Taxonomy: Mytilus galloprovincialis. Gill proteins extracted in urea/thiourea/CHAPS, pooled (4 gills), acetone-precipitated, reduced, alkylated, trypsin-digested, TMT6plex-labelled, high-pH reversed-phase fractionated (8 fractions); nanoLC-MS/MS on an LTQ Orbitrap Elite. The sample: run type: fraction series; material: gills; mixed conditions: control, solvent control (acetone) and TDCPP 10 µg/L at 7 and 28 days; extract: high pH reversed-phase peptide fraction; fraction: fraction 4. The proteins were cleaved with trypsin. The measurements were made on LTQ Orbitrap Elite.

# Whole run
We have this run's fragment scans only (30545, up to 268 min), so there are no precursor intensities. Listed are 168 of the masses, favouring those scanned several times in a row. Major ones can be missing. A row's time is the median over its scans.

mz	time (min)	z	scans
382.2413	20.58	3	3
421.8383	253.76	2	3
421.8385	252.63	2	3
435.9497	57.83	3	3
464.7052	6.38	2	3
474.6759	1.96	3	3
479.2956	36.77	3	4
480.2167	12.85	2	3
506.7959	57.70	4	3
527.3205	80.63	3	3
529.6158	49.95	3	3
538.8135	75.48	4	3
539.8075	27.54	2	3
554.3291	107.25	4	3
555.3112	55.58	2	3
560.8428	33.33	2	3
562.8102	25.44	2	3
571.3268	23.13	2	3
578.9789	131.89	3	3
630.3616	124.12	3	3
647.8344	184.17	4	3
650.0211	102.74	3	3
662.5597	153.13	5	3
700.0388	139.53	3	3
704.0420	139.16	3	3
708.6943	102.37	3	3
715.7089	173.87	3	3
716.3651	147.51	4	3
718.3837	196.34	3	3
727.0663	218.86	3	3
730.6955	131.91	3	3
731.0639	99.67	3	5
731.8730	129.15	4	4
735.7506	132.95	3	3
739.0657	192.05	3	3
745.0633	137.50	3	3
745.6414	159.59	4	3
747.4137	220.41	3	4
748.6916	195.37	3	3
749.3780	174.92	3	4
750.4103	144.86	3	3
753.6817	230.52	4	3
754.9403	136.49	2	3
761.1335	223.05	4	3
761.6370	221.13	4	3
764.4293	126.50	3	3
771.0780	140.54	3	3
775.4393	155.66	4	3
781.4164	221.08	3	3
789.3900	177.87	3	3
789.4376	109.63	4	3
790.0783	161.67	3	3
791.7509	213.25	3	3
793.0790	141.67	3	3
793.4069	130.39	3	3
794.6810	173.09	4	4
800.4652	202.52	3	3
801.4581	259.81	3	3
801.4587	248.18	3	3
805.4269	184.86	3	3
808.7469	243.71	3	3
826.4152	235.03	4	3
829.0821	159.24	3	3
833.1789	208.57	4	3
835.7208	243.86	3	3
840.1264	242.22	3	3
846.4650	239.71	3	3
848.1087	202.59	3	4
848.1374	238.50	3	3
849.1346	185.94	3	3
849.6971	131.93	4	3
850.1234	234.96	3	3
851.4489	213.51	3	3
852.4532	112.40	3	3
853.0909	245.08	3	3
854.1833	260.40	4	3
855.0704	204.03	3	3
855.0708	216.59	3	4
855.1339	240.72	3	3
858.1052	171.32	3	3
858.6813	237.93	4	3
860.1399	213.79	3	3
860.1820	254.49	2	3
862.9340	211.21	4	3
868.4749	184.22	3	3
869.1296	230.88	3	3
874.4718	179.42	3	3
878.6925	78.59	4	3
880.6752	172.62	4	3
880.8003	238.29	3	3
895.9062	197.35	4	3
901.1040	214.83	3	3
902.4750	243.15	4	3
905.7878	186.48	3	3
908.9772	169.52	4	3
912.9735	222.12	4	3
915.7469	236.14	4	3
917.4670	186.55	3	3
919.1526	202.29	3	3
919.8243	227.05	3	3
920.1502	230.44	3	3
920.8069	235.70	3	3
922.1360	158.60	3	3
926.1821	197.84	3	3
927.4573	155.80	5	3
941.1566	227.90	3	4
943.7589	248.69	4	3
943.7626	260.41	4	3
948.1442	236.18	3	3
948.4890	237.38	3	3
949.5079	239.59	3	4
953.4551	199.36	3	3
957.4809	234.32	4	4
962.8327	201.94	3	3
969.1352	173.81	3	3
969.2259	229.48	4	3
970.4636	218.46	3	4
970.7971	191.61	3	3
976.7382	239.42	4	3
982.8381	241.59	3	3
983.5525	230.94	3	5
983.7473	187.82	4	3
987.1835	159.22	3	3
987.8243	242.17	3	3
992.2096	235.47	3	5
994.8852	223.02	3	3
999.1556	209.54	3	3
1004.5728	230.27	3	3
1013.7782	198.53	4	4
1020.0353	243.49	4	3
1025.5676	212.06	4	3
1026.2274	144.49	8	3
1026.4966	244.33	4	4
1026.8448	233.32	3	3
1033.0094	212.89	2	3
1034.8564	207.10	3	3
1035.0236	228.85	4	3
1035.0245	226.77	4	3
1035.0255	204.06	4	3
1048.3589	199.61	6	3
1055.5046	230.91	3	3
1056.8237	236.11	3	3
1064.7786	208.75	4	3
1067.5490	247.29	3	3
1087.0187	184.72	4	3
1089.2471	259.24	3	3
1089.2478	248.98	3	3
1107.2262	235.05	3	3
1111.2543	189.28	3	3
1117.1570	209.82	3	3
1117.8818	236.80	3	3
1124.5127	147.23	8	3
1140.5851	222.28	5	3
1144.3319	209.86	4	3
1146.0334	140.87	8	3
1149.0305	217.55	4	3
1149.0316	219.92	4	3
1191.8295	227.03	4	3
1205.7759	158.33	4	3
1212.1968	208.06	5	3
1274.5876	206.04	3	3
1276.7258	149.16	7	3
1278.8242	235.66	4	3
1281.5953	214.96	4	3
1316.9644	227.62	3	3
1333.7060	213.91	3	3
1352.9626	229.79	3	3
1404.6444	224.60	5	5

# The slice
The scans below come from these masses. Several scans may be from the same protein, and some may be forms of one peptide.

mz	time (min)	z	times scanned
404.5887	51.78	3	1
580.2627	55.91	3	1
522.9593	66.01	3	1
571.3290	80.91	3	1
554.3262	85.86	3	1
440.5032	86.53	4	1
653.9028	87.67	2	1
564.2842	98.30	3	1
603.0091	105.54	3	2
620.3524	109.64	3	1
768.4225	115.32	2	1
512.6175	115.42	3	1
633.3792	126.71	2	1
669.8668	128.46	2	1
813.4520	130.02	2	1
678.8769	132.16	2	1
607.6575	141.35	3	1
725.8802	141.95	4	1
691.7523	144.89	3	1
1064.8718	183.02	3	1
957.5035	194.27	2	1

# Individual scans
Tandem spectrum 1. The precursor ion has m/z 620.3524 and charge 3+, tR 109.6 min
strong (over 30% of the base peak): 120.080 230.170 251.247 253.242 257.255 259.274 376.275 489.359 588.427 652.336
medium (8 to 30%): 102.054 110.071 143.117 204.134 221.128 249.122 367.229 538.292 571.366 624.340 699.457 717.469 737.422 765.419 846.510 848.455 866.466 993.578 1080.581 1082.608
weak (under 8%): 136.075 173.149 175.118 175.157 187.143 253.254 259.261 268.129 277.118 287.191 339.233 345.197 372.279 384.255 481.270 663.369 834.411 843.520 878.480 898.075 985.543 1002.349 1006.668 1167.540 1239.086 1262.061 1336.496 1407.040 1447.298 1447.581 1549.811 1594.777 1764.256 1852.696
Match: (tmt)-HNGNITFEEVIK(tmt) (99%)
Fragment annotation: 102.054 imm E; 110.071 imm H; 120.080 imm F; 221.128 internal TF-CO; 230.170 tag ion; 249.122 internal TF; 277.118 internal FE; 339.233 a1; 367.229 b1; 376.275 y1; 481.270 b2; 489.359 y2; 538.292 b3; 588.427 y3; 624.340 a4; 652.336 b4; 699.457 y4-H2O; 717.469 y4; 737.422 a5; 765.419 b5; 846.510 y5; 848.455 b6-H2O; 866.466 b6; 993.578 y6

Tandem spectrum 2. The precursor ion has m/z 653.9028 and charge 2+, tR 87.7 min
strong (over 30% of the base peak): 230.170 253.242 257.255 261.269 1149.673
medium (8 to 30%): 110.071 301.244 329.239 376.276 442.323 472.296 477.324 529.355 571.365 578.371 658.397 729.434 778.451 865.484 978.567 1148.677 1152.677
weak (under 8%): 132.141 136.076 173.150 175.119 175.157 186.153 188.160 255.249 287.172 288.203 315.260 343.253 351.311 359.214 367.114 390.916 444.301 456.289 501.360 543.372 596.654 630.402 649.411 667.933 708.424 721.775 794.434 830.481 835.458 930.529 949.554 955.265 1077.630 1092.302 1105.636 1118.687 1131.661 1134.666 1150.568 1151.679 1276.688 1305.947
Match: (tmt)-VLSEATTK(tmt) (99%)
Fragment annotation: 230.170 tag ion; 301.244 a1; 329.239 b1; 376.276 y1; 442.323 b2; 477.324 y2; 501.360 a3; 529.355 b3; 578.371 y3; 630.402 a4; 649.411 y4; 658.397 b4; 729.434 b5; 778.451 y5; 830.481 b6; 865.484 y6; 978.567 y7

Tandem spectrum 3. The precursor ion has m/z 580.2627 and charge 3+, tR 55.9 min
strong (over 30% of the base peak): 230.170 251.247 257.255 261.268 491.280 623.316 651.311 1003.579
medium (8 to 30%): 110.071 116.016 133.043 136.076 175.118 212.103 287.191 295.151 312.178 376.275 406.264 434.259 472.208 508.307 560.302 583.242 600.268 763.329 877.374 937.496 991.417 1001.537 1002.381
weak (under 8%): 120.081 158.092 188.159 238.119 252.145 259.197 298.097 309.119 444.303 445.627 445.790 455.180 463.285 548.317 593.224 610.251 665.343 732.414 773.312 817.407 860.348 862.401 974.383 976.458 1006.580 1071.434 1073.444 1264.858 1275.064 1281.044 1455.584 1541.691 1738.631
Match: (tmt)-GFGC(cam)PNNYQC(cam)HR (99%)
Fragment annotation: 110.071 imm H; 120.081 imm F; 133.043 imm C(cam); 136.076 imm Y; 158.092 y1-NH3; 175.118 y1; 230.170 tag ion; 259.197 a1; 287.191 b1; 295.151 y2-NH3; 312.178 y2; 406.264 a2; 434.259 b2; 455.180 y3-NH3; 463.285 a3; 472.208 y3; 491.280 b3; 583.242 y4-NH3; 600.268 y4; 623.316 a4; 651.311 b4; 763.329 y5; 860.348 y6-NH3; 862.401 b6; 877.374 y6; 974.383 y7-NH3; 976.458 b7; 991.417 y7; 1071.434 y8-NH3

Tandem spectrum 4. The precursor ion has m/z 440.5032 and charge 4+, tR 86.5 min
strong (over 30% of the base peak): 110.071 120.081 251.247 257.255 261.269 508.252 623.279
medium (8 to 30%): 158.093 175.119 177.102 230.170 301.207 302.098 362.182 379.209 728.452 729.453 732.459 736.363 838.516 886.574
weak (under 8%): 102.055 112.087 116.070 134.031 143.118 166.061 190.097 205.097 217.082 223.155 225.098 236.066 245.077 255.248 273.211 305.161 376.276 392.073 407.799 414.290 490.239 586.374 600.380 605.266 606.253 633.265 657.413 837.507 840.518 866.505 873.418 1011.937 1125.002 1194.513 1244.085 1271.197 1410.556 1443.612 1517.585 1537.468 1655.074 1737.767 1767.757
Match: (tmt)-AIK(tmt)DHIDEGFR (99%)
Fragment annotation: 102.055 imm E; 110.071 imm H; 112.087 imm R-NH3; 120.081 imm F; 158.093 y1-NH3; 175.119 y1; 177.102 internal GF-CO; 205.097 internal GF; 217.082 internal DE-CO; 230.170 tag ion; 245.077 internal DE; 273.211 a1; 301.207 b1; 302.098 internal DEG; 305.161 y2-NH3; 362.182 y3-NH3; 379.209 y3; 414.290 b2; 490.239 y4-H2O; 508.252 y4; 586.374 internal IK(tmt)D; 605.266 y5-H2O; 606.253 y5-NH3; 623.279 y5; 736.363 y6; 873.418 y7; 886.574 b4

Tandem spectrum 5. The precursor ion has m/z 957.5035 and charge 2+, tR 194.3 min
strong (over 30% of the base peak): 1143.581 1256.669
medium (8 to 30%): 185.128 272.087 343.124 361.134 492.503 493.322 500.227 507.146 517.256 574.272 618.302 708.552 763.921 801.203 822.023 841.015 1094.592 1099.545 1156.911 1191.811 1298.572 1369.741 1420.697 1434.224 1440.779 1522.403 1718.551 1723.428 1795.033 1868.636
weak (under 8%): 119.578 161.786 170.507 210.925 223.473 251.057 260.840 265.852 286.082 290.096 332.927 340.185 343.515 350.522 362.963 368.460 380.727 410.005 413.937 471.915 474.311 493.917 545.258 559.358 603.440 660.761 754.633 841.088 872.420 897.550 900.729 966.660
Match: DSSALAILPVTLDTPMNR (90%)
Fragment annotation: 185.128 internal AL; 272.087 b3-H2O; 290.096 b3; 343.124 b4-H2O; 361.134 b4; 500.227 y4-NH3; 517.256 y4; 545.258 b6; 618.302 y5; 1143.581 y10; 1256.669 y11; 1369.741 y12; 1440.779 y13

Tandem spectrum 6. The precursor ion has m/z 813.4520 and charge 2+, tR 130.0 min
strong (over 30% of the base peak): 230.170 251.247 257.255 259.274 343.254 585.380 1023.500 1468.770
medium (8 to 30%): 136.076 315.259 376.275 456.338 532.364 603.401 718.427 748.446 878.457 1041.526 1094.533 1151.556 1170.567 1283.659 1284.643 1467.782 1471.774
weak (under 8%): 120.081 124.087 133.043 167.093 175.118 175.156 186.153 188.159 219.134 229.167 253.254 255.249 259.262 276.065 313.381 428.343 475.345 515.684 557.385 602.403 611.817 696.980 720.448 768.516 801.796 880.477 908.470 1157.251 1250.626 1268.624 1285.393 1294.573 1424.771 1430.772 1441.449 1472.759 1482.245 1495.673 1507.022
Match: (tmt)-LLEYC(cam)DAGVK(tmt) (99%)
Fragment annotation: 133.043 imm C(cam); 136.076 imm Y; 230.170 tag ion; 315.259 a1; 343.254 b1; 376.275 y1; 428.343 a2; 456.338 b2; 475.345 y2; 532.364 y3; 557.385 a3; 585.380 b3; 603.401 y4; 718.427 y5; 720.448 a4; 748.446 b4; 878.457 y6; 880.477 a5; 908.470 b5; 1023.500 b6; 1041.526 y7; 1094.533 b7; 1151.556 b8; 1170.567 y8; 1250.626 b9; 1283.659 y9

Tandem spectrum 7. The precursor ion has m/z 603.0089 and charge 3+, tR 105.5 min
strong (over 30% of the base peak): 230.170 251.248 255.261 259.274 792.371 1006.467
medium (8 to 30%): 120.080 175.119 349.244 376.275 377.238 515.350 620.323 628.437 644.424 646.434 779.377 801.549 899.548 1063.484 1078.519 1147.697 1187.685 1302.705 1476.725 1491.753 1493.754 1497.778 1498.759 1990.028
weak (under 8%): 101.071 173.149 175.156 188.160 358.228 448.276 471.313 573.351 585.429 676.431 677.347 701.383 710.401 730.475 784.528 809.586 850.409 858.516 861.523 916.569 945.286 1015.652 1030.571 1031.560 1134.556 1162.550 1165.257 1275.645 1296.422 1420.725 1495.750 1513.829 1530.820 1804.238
Match: (tmt)-FQDGDVDGVIK(tmt)R (99%)
Fragment annotation: 101.071 imm Q; 120.080 imm F; 175.119 y1; 230.170 tag ion; 349.244 a1; 377.238 b1; 515.350 y2-NH3; 620.323 b3; 628.437 y3-NH3; 677.347 b4; 784.528 y5-NH3; 792.371 b5; 801.549 y5; 899.548 y6-NH3; 916.569 y6; 1006.467 b7; 1015.652 y7; 1063.484 b8; 1134.556 a9; 1162.550 b9; 1187.685 y9; 1275.645 b10; 1302.705 y10

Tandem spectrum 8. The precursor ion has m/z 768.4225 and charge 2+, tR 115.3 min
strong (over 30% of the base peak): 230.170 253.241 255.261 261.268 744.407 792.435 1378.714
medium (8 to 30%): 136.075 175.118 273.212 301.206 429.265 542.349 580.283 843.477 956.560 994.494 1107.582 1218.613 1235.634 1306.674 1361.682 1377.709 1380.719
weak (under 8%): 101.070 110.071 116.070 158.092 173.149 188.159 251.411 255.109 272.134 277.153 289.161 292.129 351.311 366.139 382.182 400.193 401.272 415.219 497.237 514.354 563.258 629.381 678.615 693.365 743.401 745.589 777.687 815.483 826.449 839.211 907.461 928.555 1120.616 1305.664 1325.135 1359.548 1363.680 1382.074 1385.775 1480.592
Match: (tmt)-AQISDVLYQNR (99%)
Fragment annotation: 101.070 imm Q; 136.075 imm Y; 158.092 y1-NH3; 175.118 y1; 230.170 tag ion; 272.134 y2-NH3; 273.212 a1; 277.153 internal LY; 289.161 y2; 292.129 internal YQ; 301.206 b1; 400.193 y3-NH3; 401.272 a2; 415.219 internal ISDV; 429.265 b2; 514.354 a3; 542.349 b3; 563.258 y4-NH3; 580.283 y4; 629.381 b4; 693.365 y5; 744.407 b5; 792.435 y6; 815.483 a6; 826.449 b6-NH3; 843.477 b6; 907.461 y7; 956.560 b7; 994.494 y8; 1107.582 y9; 1218.613 y10-NH3; 1235.634 y10

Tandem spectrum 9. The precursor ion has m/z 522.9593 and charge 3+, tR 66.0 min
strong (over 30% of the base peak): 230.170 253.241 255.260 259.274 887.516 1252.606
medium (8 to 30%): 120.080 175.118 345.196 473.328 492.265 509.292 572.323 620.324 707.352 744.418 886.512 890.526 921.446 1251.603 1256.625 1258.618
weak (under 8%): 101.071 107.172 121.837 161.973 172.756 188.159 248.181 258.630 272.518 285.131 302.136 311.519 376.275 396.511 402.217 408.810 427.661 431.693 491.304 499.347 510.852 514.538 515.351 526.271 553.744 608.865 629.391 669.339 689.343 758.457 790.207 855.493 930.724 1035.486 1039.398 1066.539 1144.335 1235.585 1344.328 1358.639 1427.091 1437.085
Match: (tmt)-DFQSVDNK(tmt)R (99%)
Fragment annotation: 101.071 imm Q; 120.080 imm F; 175.118 y1; 230.170 tag ion; 345.196 b1; 492.265 b2; 515.351 y2-NH3; 620.324 b3; 629.391 y3-NH3; 689.343 b4-H2O; 707.352 b4; 744.418 y4-NH3; 921.446 b6; 1035.486 b7

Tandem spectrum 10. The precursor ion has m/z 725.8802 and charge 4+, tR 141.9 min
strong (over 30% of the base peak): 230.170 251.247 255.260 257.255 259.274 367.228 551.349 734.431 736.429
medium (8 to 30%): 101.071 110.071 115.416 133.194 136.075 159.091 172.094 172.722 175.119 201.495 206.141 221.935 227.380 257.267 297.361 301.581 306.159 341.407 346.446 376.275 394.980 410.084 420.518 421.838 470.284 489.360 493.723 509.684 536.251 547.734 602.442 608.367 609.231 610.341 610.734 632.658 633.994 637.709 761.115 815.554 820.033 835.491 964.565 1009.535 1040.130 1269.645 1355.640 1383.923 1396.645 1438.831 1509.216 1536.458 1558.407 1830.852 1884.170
Match: (tmt)-HIAGQVAQEWSDLEVK(tmt)DTEMR (90%)
Fragment annotation: 101.071 imm Q; 110.071 imm H; 159.091 imm W; 175.119 y1; 230.170 tag ion; 306.159 y2; 367.228 b1; 536.251 y4; 551.349 b3; 608.367 b4; 736.429 b5; 835.491 b6

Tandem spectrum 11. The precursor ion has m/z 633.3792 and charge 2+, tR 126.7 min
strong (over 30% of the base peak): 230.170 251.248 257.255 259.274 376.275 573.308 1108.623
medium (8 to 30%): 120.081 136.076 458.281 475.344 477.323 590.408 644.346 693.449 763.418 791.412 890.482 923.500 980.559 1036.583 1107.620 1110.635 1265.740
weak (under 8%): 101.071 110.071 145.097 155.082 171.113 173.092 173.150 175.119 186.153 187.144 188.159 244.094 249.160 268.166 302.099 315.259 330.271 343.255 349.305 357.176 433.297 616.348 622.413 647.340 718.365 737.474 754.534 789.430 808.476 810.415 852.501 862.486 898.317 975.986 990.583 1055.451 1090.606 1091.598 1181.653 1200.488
Match: (tmt)-LDDAFVK(tmt) (99%)
Fragment annotation: 120.081 imm F; 230.170 tag ion; 302.099 internal DDA; 315.259 a1; 343.255 b1; 376.275 y1; 458.281 b2; 475.344 y2; 573.308 b3; 616.348 a4; 622.413 y3; 644.346 b4; 693.449 y4; 763.418 a5; 791.412 b5; 808.476 y5; 862.486 a6; 890.482 b6; 923.500 y6

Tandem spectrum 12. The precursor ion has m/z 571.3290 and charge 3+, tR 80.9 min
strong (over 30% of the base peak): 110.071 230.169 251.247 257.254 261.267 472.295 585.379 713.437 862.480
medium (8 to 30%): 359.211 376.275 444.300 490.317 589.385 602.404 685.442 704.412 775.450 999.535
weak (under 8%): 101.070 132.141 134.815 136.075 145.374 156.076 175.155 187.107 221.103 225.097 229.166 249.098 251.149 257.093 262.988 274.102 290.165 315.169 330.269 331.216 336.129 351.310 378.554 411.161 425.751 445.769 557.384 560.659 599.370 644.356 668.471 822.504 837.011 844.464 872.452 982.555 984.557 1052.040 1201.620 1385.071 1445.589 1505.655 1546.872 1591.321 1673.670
Match: (tmt)-ELIQHSADVNK(tmt) (50%); or (tmt)-ELLQHSADVNK(tmt) (50%)
Leucine and isoleucine cannot be told apart here.
Fragment annotation, taking the likeliest candidate: 101.070 imm Q; 110.071 imm H; 225.097 internal HS; 230.169 tag ion; 274.102 internal SAD; 331.216 a1; 359.211 b1; 376.275 y1; 411.161 internal HSAD; 425.751 b5^2+; 444.300 a2; 472.295 b2; 490.317 y2; 557.384 a3; 585.379 b3; 589.385 y3; 685.442 a4; 704.412 y4; 713.437 b4; 775.450 y5; 844.464 y6-H2O; 862.480 y6; 999.535 y7

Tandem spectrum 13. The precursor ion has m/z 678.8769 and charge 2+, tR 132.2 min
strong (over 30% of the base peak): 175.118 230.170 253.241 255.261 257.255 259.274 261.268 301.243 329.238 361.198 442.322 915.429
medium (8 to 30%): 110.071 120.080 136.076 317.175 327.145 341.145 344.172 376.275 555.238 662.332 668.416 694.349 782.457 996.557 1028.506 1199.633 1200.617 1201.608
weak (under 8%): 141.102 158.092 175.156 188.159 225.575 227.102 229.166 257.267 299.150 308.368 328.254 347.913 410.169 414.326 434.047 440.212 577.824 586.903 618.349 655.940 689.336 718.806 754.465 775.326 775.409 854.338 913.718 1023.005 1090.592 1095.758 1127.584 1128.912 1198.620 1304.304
Match: (tmt)-VLPENVDWR (99%)
Fragment annotation: 158.092 y1-NH3; 175.118 y1; 230.170 tag ion; 301.243 a1; 329.238 b1; 341.145 internal PEN; 344.172 y2-NH3; 361.198 y2; 414.326 a2; 440.212 internal PENV; 442.322 b2; 555.238 internal PENVD; 668.416 b4; 689.336 y5; 754.465 a5; 782.457 b5; 915.429 y7; 996.557 b7; 1028.506 y8

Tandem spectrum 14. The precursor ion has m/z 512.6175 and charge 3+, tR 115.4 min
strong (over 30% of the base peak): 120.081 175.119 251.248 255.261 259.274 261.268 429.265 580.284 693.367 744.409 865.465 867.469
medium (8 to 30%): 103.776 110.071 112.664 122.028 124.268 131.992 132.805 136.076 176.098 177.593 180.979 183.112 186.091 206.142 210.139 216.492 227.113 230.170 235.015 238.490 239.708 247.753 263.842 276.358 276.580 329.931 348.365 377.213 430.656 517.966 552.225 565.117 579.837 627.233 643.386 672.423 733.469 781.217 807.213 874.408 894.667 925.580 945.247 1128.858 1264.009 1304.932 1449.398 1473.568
Same neutral mass as scan 8, in a different charge state and at about the same time. The peaks in common include scan 8's b2, b5, y1, y4 and y5.
Match: (tmt)-AQISDVLYQNR (98%)
Fragment annotation: 136.076 imm Y; 175.119 y1; 230.170 tag ion; 429.265 b2; 580.284 y4; 693.367 y5; 744.409 b5

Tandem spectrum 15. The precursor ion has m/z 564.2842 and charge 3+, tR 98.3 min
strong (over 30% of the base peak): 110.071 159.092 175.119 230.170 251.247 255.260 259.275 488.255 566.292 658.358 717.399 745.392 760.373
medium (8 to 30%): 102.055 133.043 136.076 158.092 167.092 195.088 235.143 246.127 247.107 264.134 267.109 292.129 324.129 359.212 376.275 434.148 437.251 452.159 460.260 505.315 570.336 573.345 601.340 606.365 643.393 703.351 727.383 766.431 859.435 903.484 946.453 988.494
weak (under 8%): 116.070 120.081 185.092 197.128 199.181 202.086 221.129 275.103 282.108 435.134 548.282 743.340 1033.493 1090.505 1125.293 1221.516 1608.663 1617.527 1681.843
Match: (tmt)-EEIGSWGHEYVR (99%)
Fragment annotation: 102.055 imm E; 110.071 imm H; 136.076 imm Y; 158.092 y1-NH3; 159.092 imm W; 167.092 internal GH-CO; 175.119 y1; 195.088 internal GH; 230.170 tag ion; 267.109 internal HE; 324.129 internal GHE; 359.212 b1; 437.251 y3; 460.260 a2; 488.255 b2; 548.282 y4-H2O; 566.292 y4; 573.345 a3; 601.340 b3; 658.358 b4; 703.351 y5; 717.399 a5; 727.383 b5-H2O; 743.340 y6-NH3; 745.392 b5; 760.373 y6; 946.453 y7; 988.494 b7; 1033.493 y8; 1090.505 y9

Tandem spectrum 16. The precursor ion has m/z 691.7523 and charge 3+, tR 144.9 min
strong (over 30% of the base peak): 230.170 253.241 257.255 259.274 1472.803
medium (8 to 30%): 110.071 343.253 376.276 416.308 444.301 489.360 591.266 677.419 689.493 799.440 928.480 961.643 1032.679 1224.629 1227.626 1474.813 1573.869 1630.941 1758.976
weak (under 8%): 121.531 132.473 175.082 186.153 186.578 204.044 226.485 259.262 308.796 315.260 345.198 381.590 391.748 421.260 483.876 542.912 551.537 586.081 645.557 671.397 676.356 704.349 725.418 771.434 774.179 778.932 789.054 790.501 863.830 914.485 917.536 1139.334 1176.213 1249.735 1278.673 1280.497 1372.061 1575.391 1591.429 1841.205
Match: (tmt)-LTPEEEIADK(tmt)LK(tmt) (99%)
Fragment annotation: 230.170 tag ion; 315.260 a1; 343.253 b1; 376.276 y1; 416.308 a2; 444.301 b2; 489.360 y2; 799.440 b5; 928.480 b6; 961.643 y4; 1032.679 y5; 1227.626 b9

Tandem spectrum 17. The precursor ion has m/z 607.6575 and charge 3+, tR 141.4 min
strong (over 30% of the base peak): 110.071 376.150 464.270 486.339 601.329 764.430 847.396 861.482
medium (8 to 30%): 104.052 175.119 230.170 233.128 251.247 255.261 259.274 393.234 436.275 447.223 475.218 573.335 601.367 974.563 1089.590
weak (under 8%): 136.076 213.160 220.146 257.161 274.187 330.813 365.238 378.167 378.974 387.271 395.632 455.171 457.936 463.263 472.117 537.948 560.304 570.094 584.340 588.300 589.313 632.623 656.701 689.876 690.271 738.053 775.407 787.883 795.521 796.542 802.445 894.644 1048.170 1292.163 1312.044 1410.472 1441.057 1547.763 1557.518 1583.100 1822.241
Match: (tmt)-YAHMDIPYDVIVR (99%)
Fragment annotation: 104.052 imm M; 110.071 imm H; 136.076 imm Y; 175.119 y1; 213.160 internal VI; 230.170 tag ion; 257.161 y2-NH3; 274.187 y2; 365.238 a1; 376.150 internal PYD; 378.167 internal YDV; 387.271 y3; 393.234 b1; 436.275 a2; 455.171 internal AHMD; 464.270 b2; 475.218 internal PYDV; 486.339 y4; 573.335 a3; 584.340 y5-NH3; 588.300 internal PYDVI; 601.329 b3; 601.367 y5; 764.430 y6; 847.396 b5; 861.482 y7; 974.563 y8; 1089.590 y9; 1547.763 b11

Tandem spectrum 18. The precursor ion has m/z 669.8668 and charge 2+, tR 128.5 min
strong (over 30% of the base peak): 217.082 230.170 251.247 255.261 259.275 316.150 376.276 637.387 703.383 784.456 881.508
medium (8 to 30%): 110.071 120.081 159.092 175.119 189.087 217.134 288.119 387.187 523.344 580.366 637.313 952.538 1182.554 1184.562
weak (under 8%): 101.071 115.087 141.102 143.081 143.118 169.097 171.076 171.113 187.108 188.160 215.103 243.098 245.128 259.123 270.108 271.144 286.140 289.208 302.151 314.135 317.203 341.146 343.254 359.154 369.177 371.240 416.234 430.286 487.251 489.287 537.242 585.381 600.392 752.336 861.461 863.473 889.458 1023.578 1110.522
Match: TDVAAPFGGFK(tmt) (99%)
Fragment annotation: 115.087 internal AA-CO; 120.081 imm F; 141.102 internal AP-CO; 143.081 internal AA; 143.118 internal VA-CO; 169.097 internal AP; 171.113 internal VA; 187.108 internal DV-CO; 189.087 a2; 215.103 internal DV; 217.082 b2; 217.134 internal PF-CO; 230.170 tag ion; 245.128 internal PF; 286.140 internal DVA; 302.151 internal PFG; 316.150 b3; 369.177 b4-H2O; 376.276 y1; 387.187 b4; 523.344 y2; 580.366 y3; 637.387 y4; 784.456 y5; 881.508 y6; 952.538 y7; 1023.578 y8

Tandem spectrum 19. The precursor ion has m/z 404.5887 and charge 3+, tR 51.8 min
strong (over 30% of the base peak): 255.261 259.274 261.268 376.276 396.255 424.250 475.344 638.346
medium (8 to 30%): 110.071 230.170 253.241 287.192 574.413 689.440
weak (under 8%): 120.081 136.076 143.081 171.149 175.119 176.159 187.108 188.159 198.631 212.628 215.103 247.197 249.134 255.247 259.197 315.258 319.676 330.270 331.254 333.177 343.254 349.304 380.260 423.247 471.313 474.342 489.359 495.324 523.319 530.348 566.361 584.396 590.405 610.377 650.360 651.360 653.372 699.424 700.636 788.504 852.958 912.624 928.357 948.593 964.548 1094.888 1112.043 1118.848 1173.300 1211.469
Match: (tmt)-GHVDVVK(tmt) (99%)
Fragment annotation: 110.071 imm H; 187.108 internal VD-CO; 212.628 b2^2+; 215.103 internal VD; 230.170 tag ion; 259.197 a1; 287.192 b1; 319.676 b4^2+; 376.276 y1; 396.255 a2; 424.250 b2; 475.344 y2; 495.324 a3; 523.319 b3; 574.413 y3; 638.346 b4; 689.440 y4; 788.504 y5

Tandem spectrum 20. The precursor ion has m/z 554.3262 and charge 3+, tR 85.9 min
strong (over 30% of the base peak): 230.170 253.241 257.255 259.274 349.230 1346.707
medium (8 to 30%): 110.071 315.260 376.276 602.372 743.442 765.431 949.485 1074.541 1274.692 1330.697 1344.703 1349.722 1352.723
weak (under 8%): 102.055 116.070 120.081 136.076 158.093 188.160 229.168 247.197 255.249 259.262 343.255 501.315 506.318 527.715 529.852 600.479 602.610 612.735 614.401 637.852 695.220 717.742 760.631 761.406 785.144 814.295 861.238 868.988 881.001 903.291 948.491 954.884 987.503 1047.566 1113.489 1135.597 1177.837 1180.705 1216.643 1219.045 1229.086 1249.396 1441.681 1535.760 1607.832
Match: (tmt)-K(tmt)SEDEINVLR (90%)
Fragment annotation: 102.055 imm E; 158.093 y1-NH3; 230.170 tag ion; 501.315 y4; 614.401 y5; 637.852 b7^2+; 743.442 y6; 987.503 y8; 1047.566 b5; 1074.541 y9; 1274.692 b7

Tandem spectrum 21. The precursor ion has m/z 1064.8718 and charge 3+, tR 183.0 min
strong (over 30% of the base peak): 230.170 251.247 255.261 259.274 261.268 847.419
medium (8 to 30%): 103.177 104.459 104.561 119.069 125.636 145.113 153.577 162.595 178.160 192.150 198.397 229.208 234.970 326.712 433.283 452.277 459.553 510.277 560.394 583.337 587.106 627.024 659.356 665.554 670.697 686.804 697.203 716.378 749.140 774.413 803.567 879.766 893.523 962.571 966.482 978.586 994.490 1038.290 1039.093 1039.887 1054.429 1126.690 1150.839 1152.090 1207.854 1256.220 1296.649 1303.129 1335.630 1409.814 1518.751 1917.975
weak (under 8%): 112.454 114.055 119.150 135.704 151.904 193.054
Match: (tmt)-GSGIDGMFPEDEESFDK(tmt)FGEAIK(tmt) (90%)
Fragment annotation: 230.170 tag ion; 560.394 y3; 659.356 b5; 716.378 b6; 847.419 b7; 893.523 y6; 994.490 b8; 1335.630 b11

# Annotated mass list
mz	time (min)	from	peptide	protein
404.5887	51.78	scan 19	(tmt)-GHVDVVK(tmt)	Non-specific serine/threonine protein kinase (A0A8B6H6H1)
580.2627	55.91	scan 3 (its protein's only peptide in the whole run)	(tmt)-GFGC(cam)PNNYQC(cam)HR	FH3 (rests on one peptide)
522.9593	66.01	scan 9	(tmt)-DFQSVDNK(tmt)R	DUF5580 domain-containing protein (A0A8B6D7Z3)
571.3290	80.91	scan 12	(tmt)-ELIQHSADVNK(tmt) (I or L uncertain)	Non-specific serine/threonine protein kinase (A0A8B6H6H1)
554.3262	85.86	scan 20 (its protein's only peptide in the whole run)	(tmt)-K(tmt)SEDEINVLR	Eukaryotic translation initiation factor 3 subunit L (A0A8B6FQN1) (rests on one peptide)
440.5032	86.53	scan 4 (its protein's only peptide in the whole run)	(tmt)-AIK(tmt)DHIDEGFR	Insulin receptor-like (A0A3L5TT92) (rests on one peptide)
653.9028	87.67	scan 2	(tmt)-VLSEATTK(tmt)	CYRIA/CYRIB Rac1 binding domain-containing protein (A0A8B6FTK4)
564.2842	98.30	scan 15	(tmt)-EEIGSWGHEYVR	26S proteasome non-ATPase regulatory subunit 2 (A0A8B6HPY9)
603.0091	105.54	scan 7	(tmt)-FQDGDVDGVIK(tmt)R	Formyltetrahydrofolate dehydrogenase (A0A8B6EE15)
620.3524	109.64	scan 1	(tmt)-HNGNITFEEVIK(tmt)	Large ribosomal subunit protein uL11 (A0A8B6CEW5)
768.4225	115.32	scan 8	(tmt)-AQISDVLYQNR	DUF5580 domain-containing protein (A0A8B6D7Z3)
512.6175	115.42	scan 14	(tmt)-AQISDVLYQNR	DUF5580 domain-containing protein (A0A8B6D7Z3)
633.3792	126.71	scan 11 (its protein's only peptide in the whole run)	(tmt)-LDDAFVK(tmt)	DnaJ homolog subfamily C member 7 (A0A8B6FTQ0) (rests on one peptide)
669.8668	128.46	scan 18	TDVAAPFGGFK(tmt)	Formyltetrahydrofolate dehydrogenase (A0A8B6EE15)
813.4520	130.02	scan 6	(tmt)-LLEYC(cam)DAGVK(tmt)	Formyltetrahydrofolate dehydrogenase (A0A8B6EE15)
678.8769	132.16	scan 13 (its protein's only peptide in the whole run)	(tmt)-VLPENVDWR	Cathepsin L (A0A8B6ERX1) (rests on one peptide)
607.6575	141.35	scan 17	(tmt)-YAHMDIPYDVIVR	DUF5580 domain-containing protein (A0A8B6D7Z3)
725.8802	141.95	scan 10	(tmt)-HIAGQVAQEWSDLEVK(tmt)DTEMR	26S proteasome non-ATPase regulatory subunit 2 (A0A8B6HPY9)
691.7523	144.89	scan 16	(tmt)-LTPEEEIADK(tmt)LK(tmt)	Translation initiation factor 3 subunit J (A0A8B6BXP6)
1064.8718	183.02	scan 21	(tmt)-GSGIDGMFPEDEESFDK(tmt)FGEAIK(tmt)	Translation initiation factor 3 subunit J (A0A8B6BXP6)
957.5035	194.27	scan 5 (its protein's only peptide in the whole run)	DSSALAILPVTLDTPMNR	Dihydropteridine reductase (A0A8B6E8V1) (rests on one peptide)

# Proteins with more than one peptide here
- Scans 6, 7 and 18: 3 peptides of Formyltetrahydrofolate dehydrogenase (MGAL_10B056809, A0A8B6EE15). These scans cover residues 181-190, 238-249 and 289-299 of its 328 residues.
- Scans 8, 9, 14 and 17: 3 peptides of DUF5580 domain-containing protein (MGAL_10B053419, A0A8B6D7Z3). These scans cover residues 446-454, 460-470 and 682-694 of its 724 residues.
- Scans 10 and 15: 2 peptides of 26S proteasome non-ATPase regulatory subunit 2 (MGAL_10B074769, A0A8B6HPY9). These scans cover residues 133-165 of its 901 residues.
- Scans 12 and 19: 2 peptides of Non-specific serine/threonine protein kinase (MGAL_10B035394, A0A8B6H6H1). These scans cover residues 862-868 and 902-912 of its 1760 residues.
- Scans 16 and 21: 2 peptides of Translation initiation factor 3 subunit J (MGAL_10B060697, A0A8B6BXP6). These scans cover residues 9-20 and 42-64 of its 157 residues.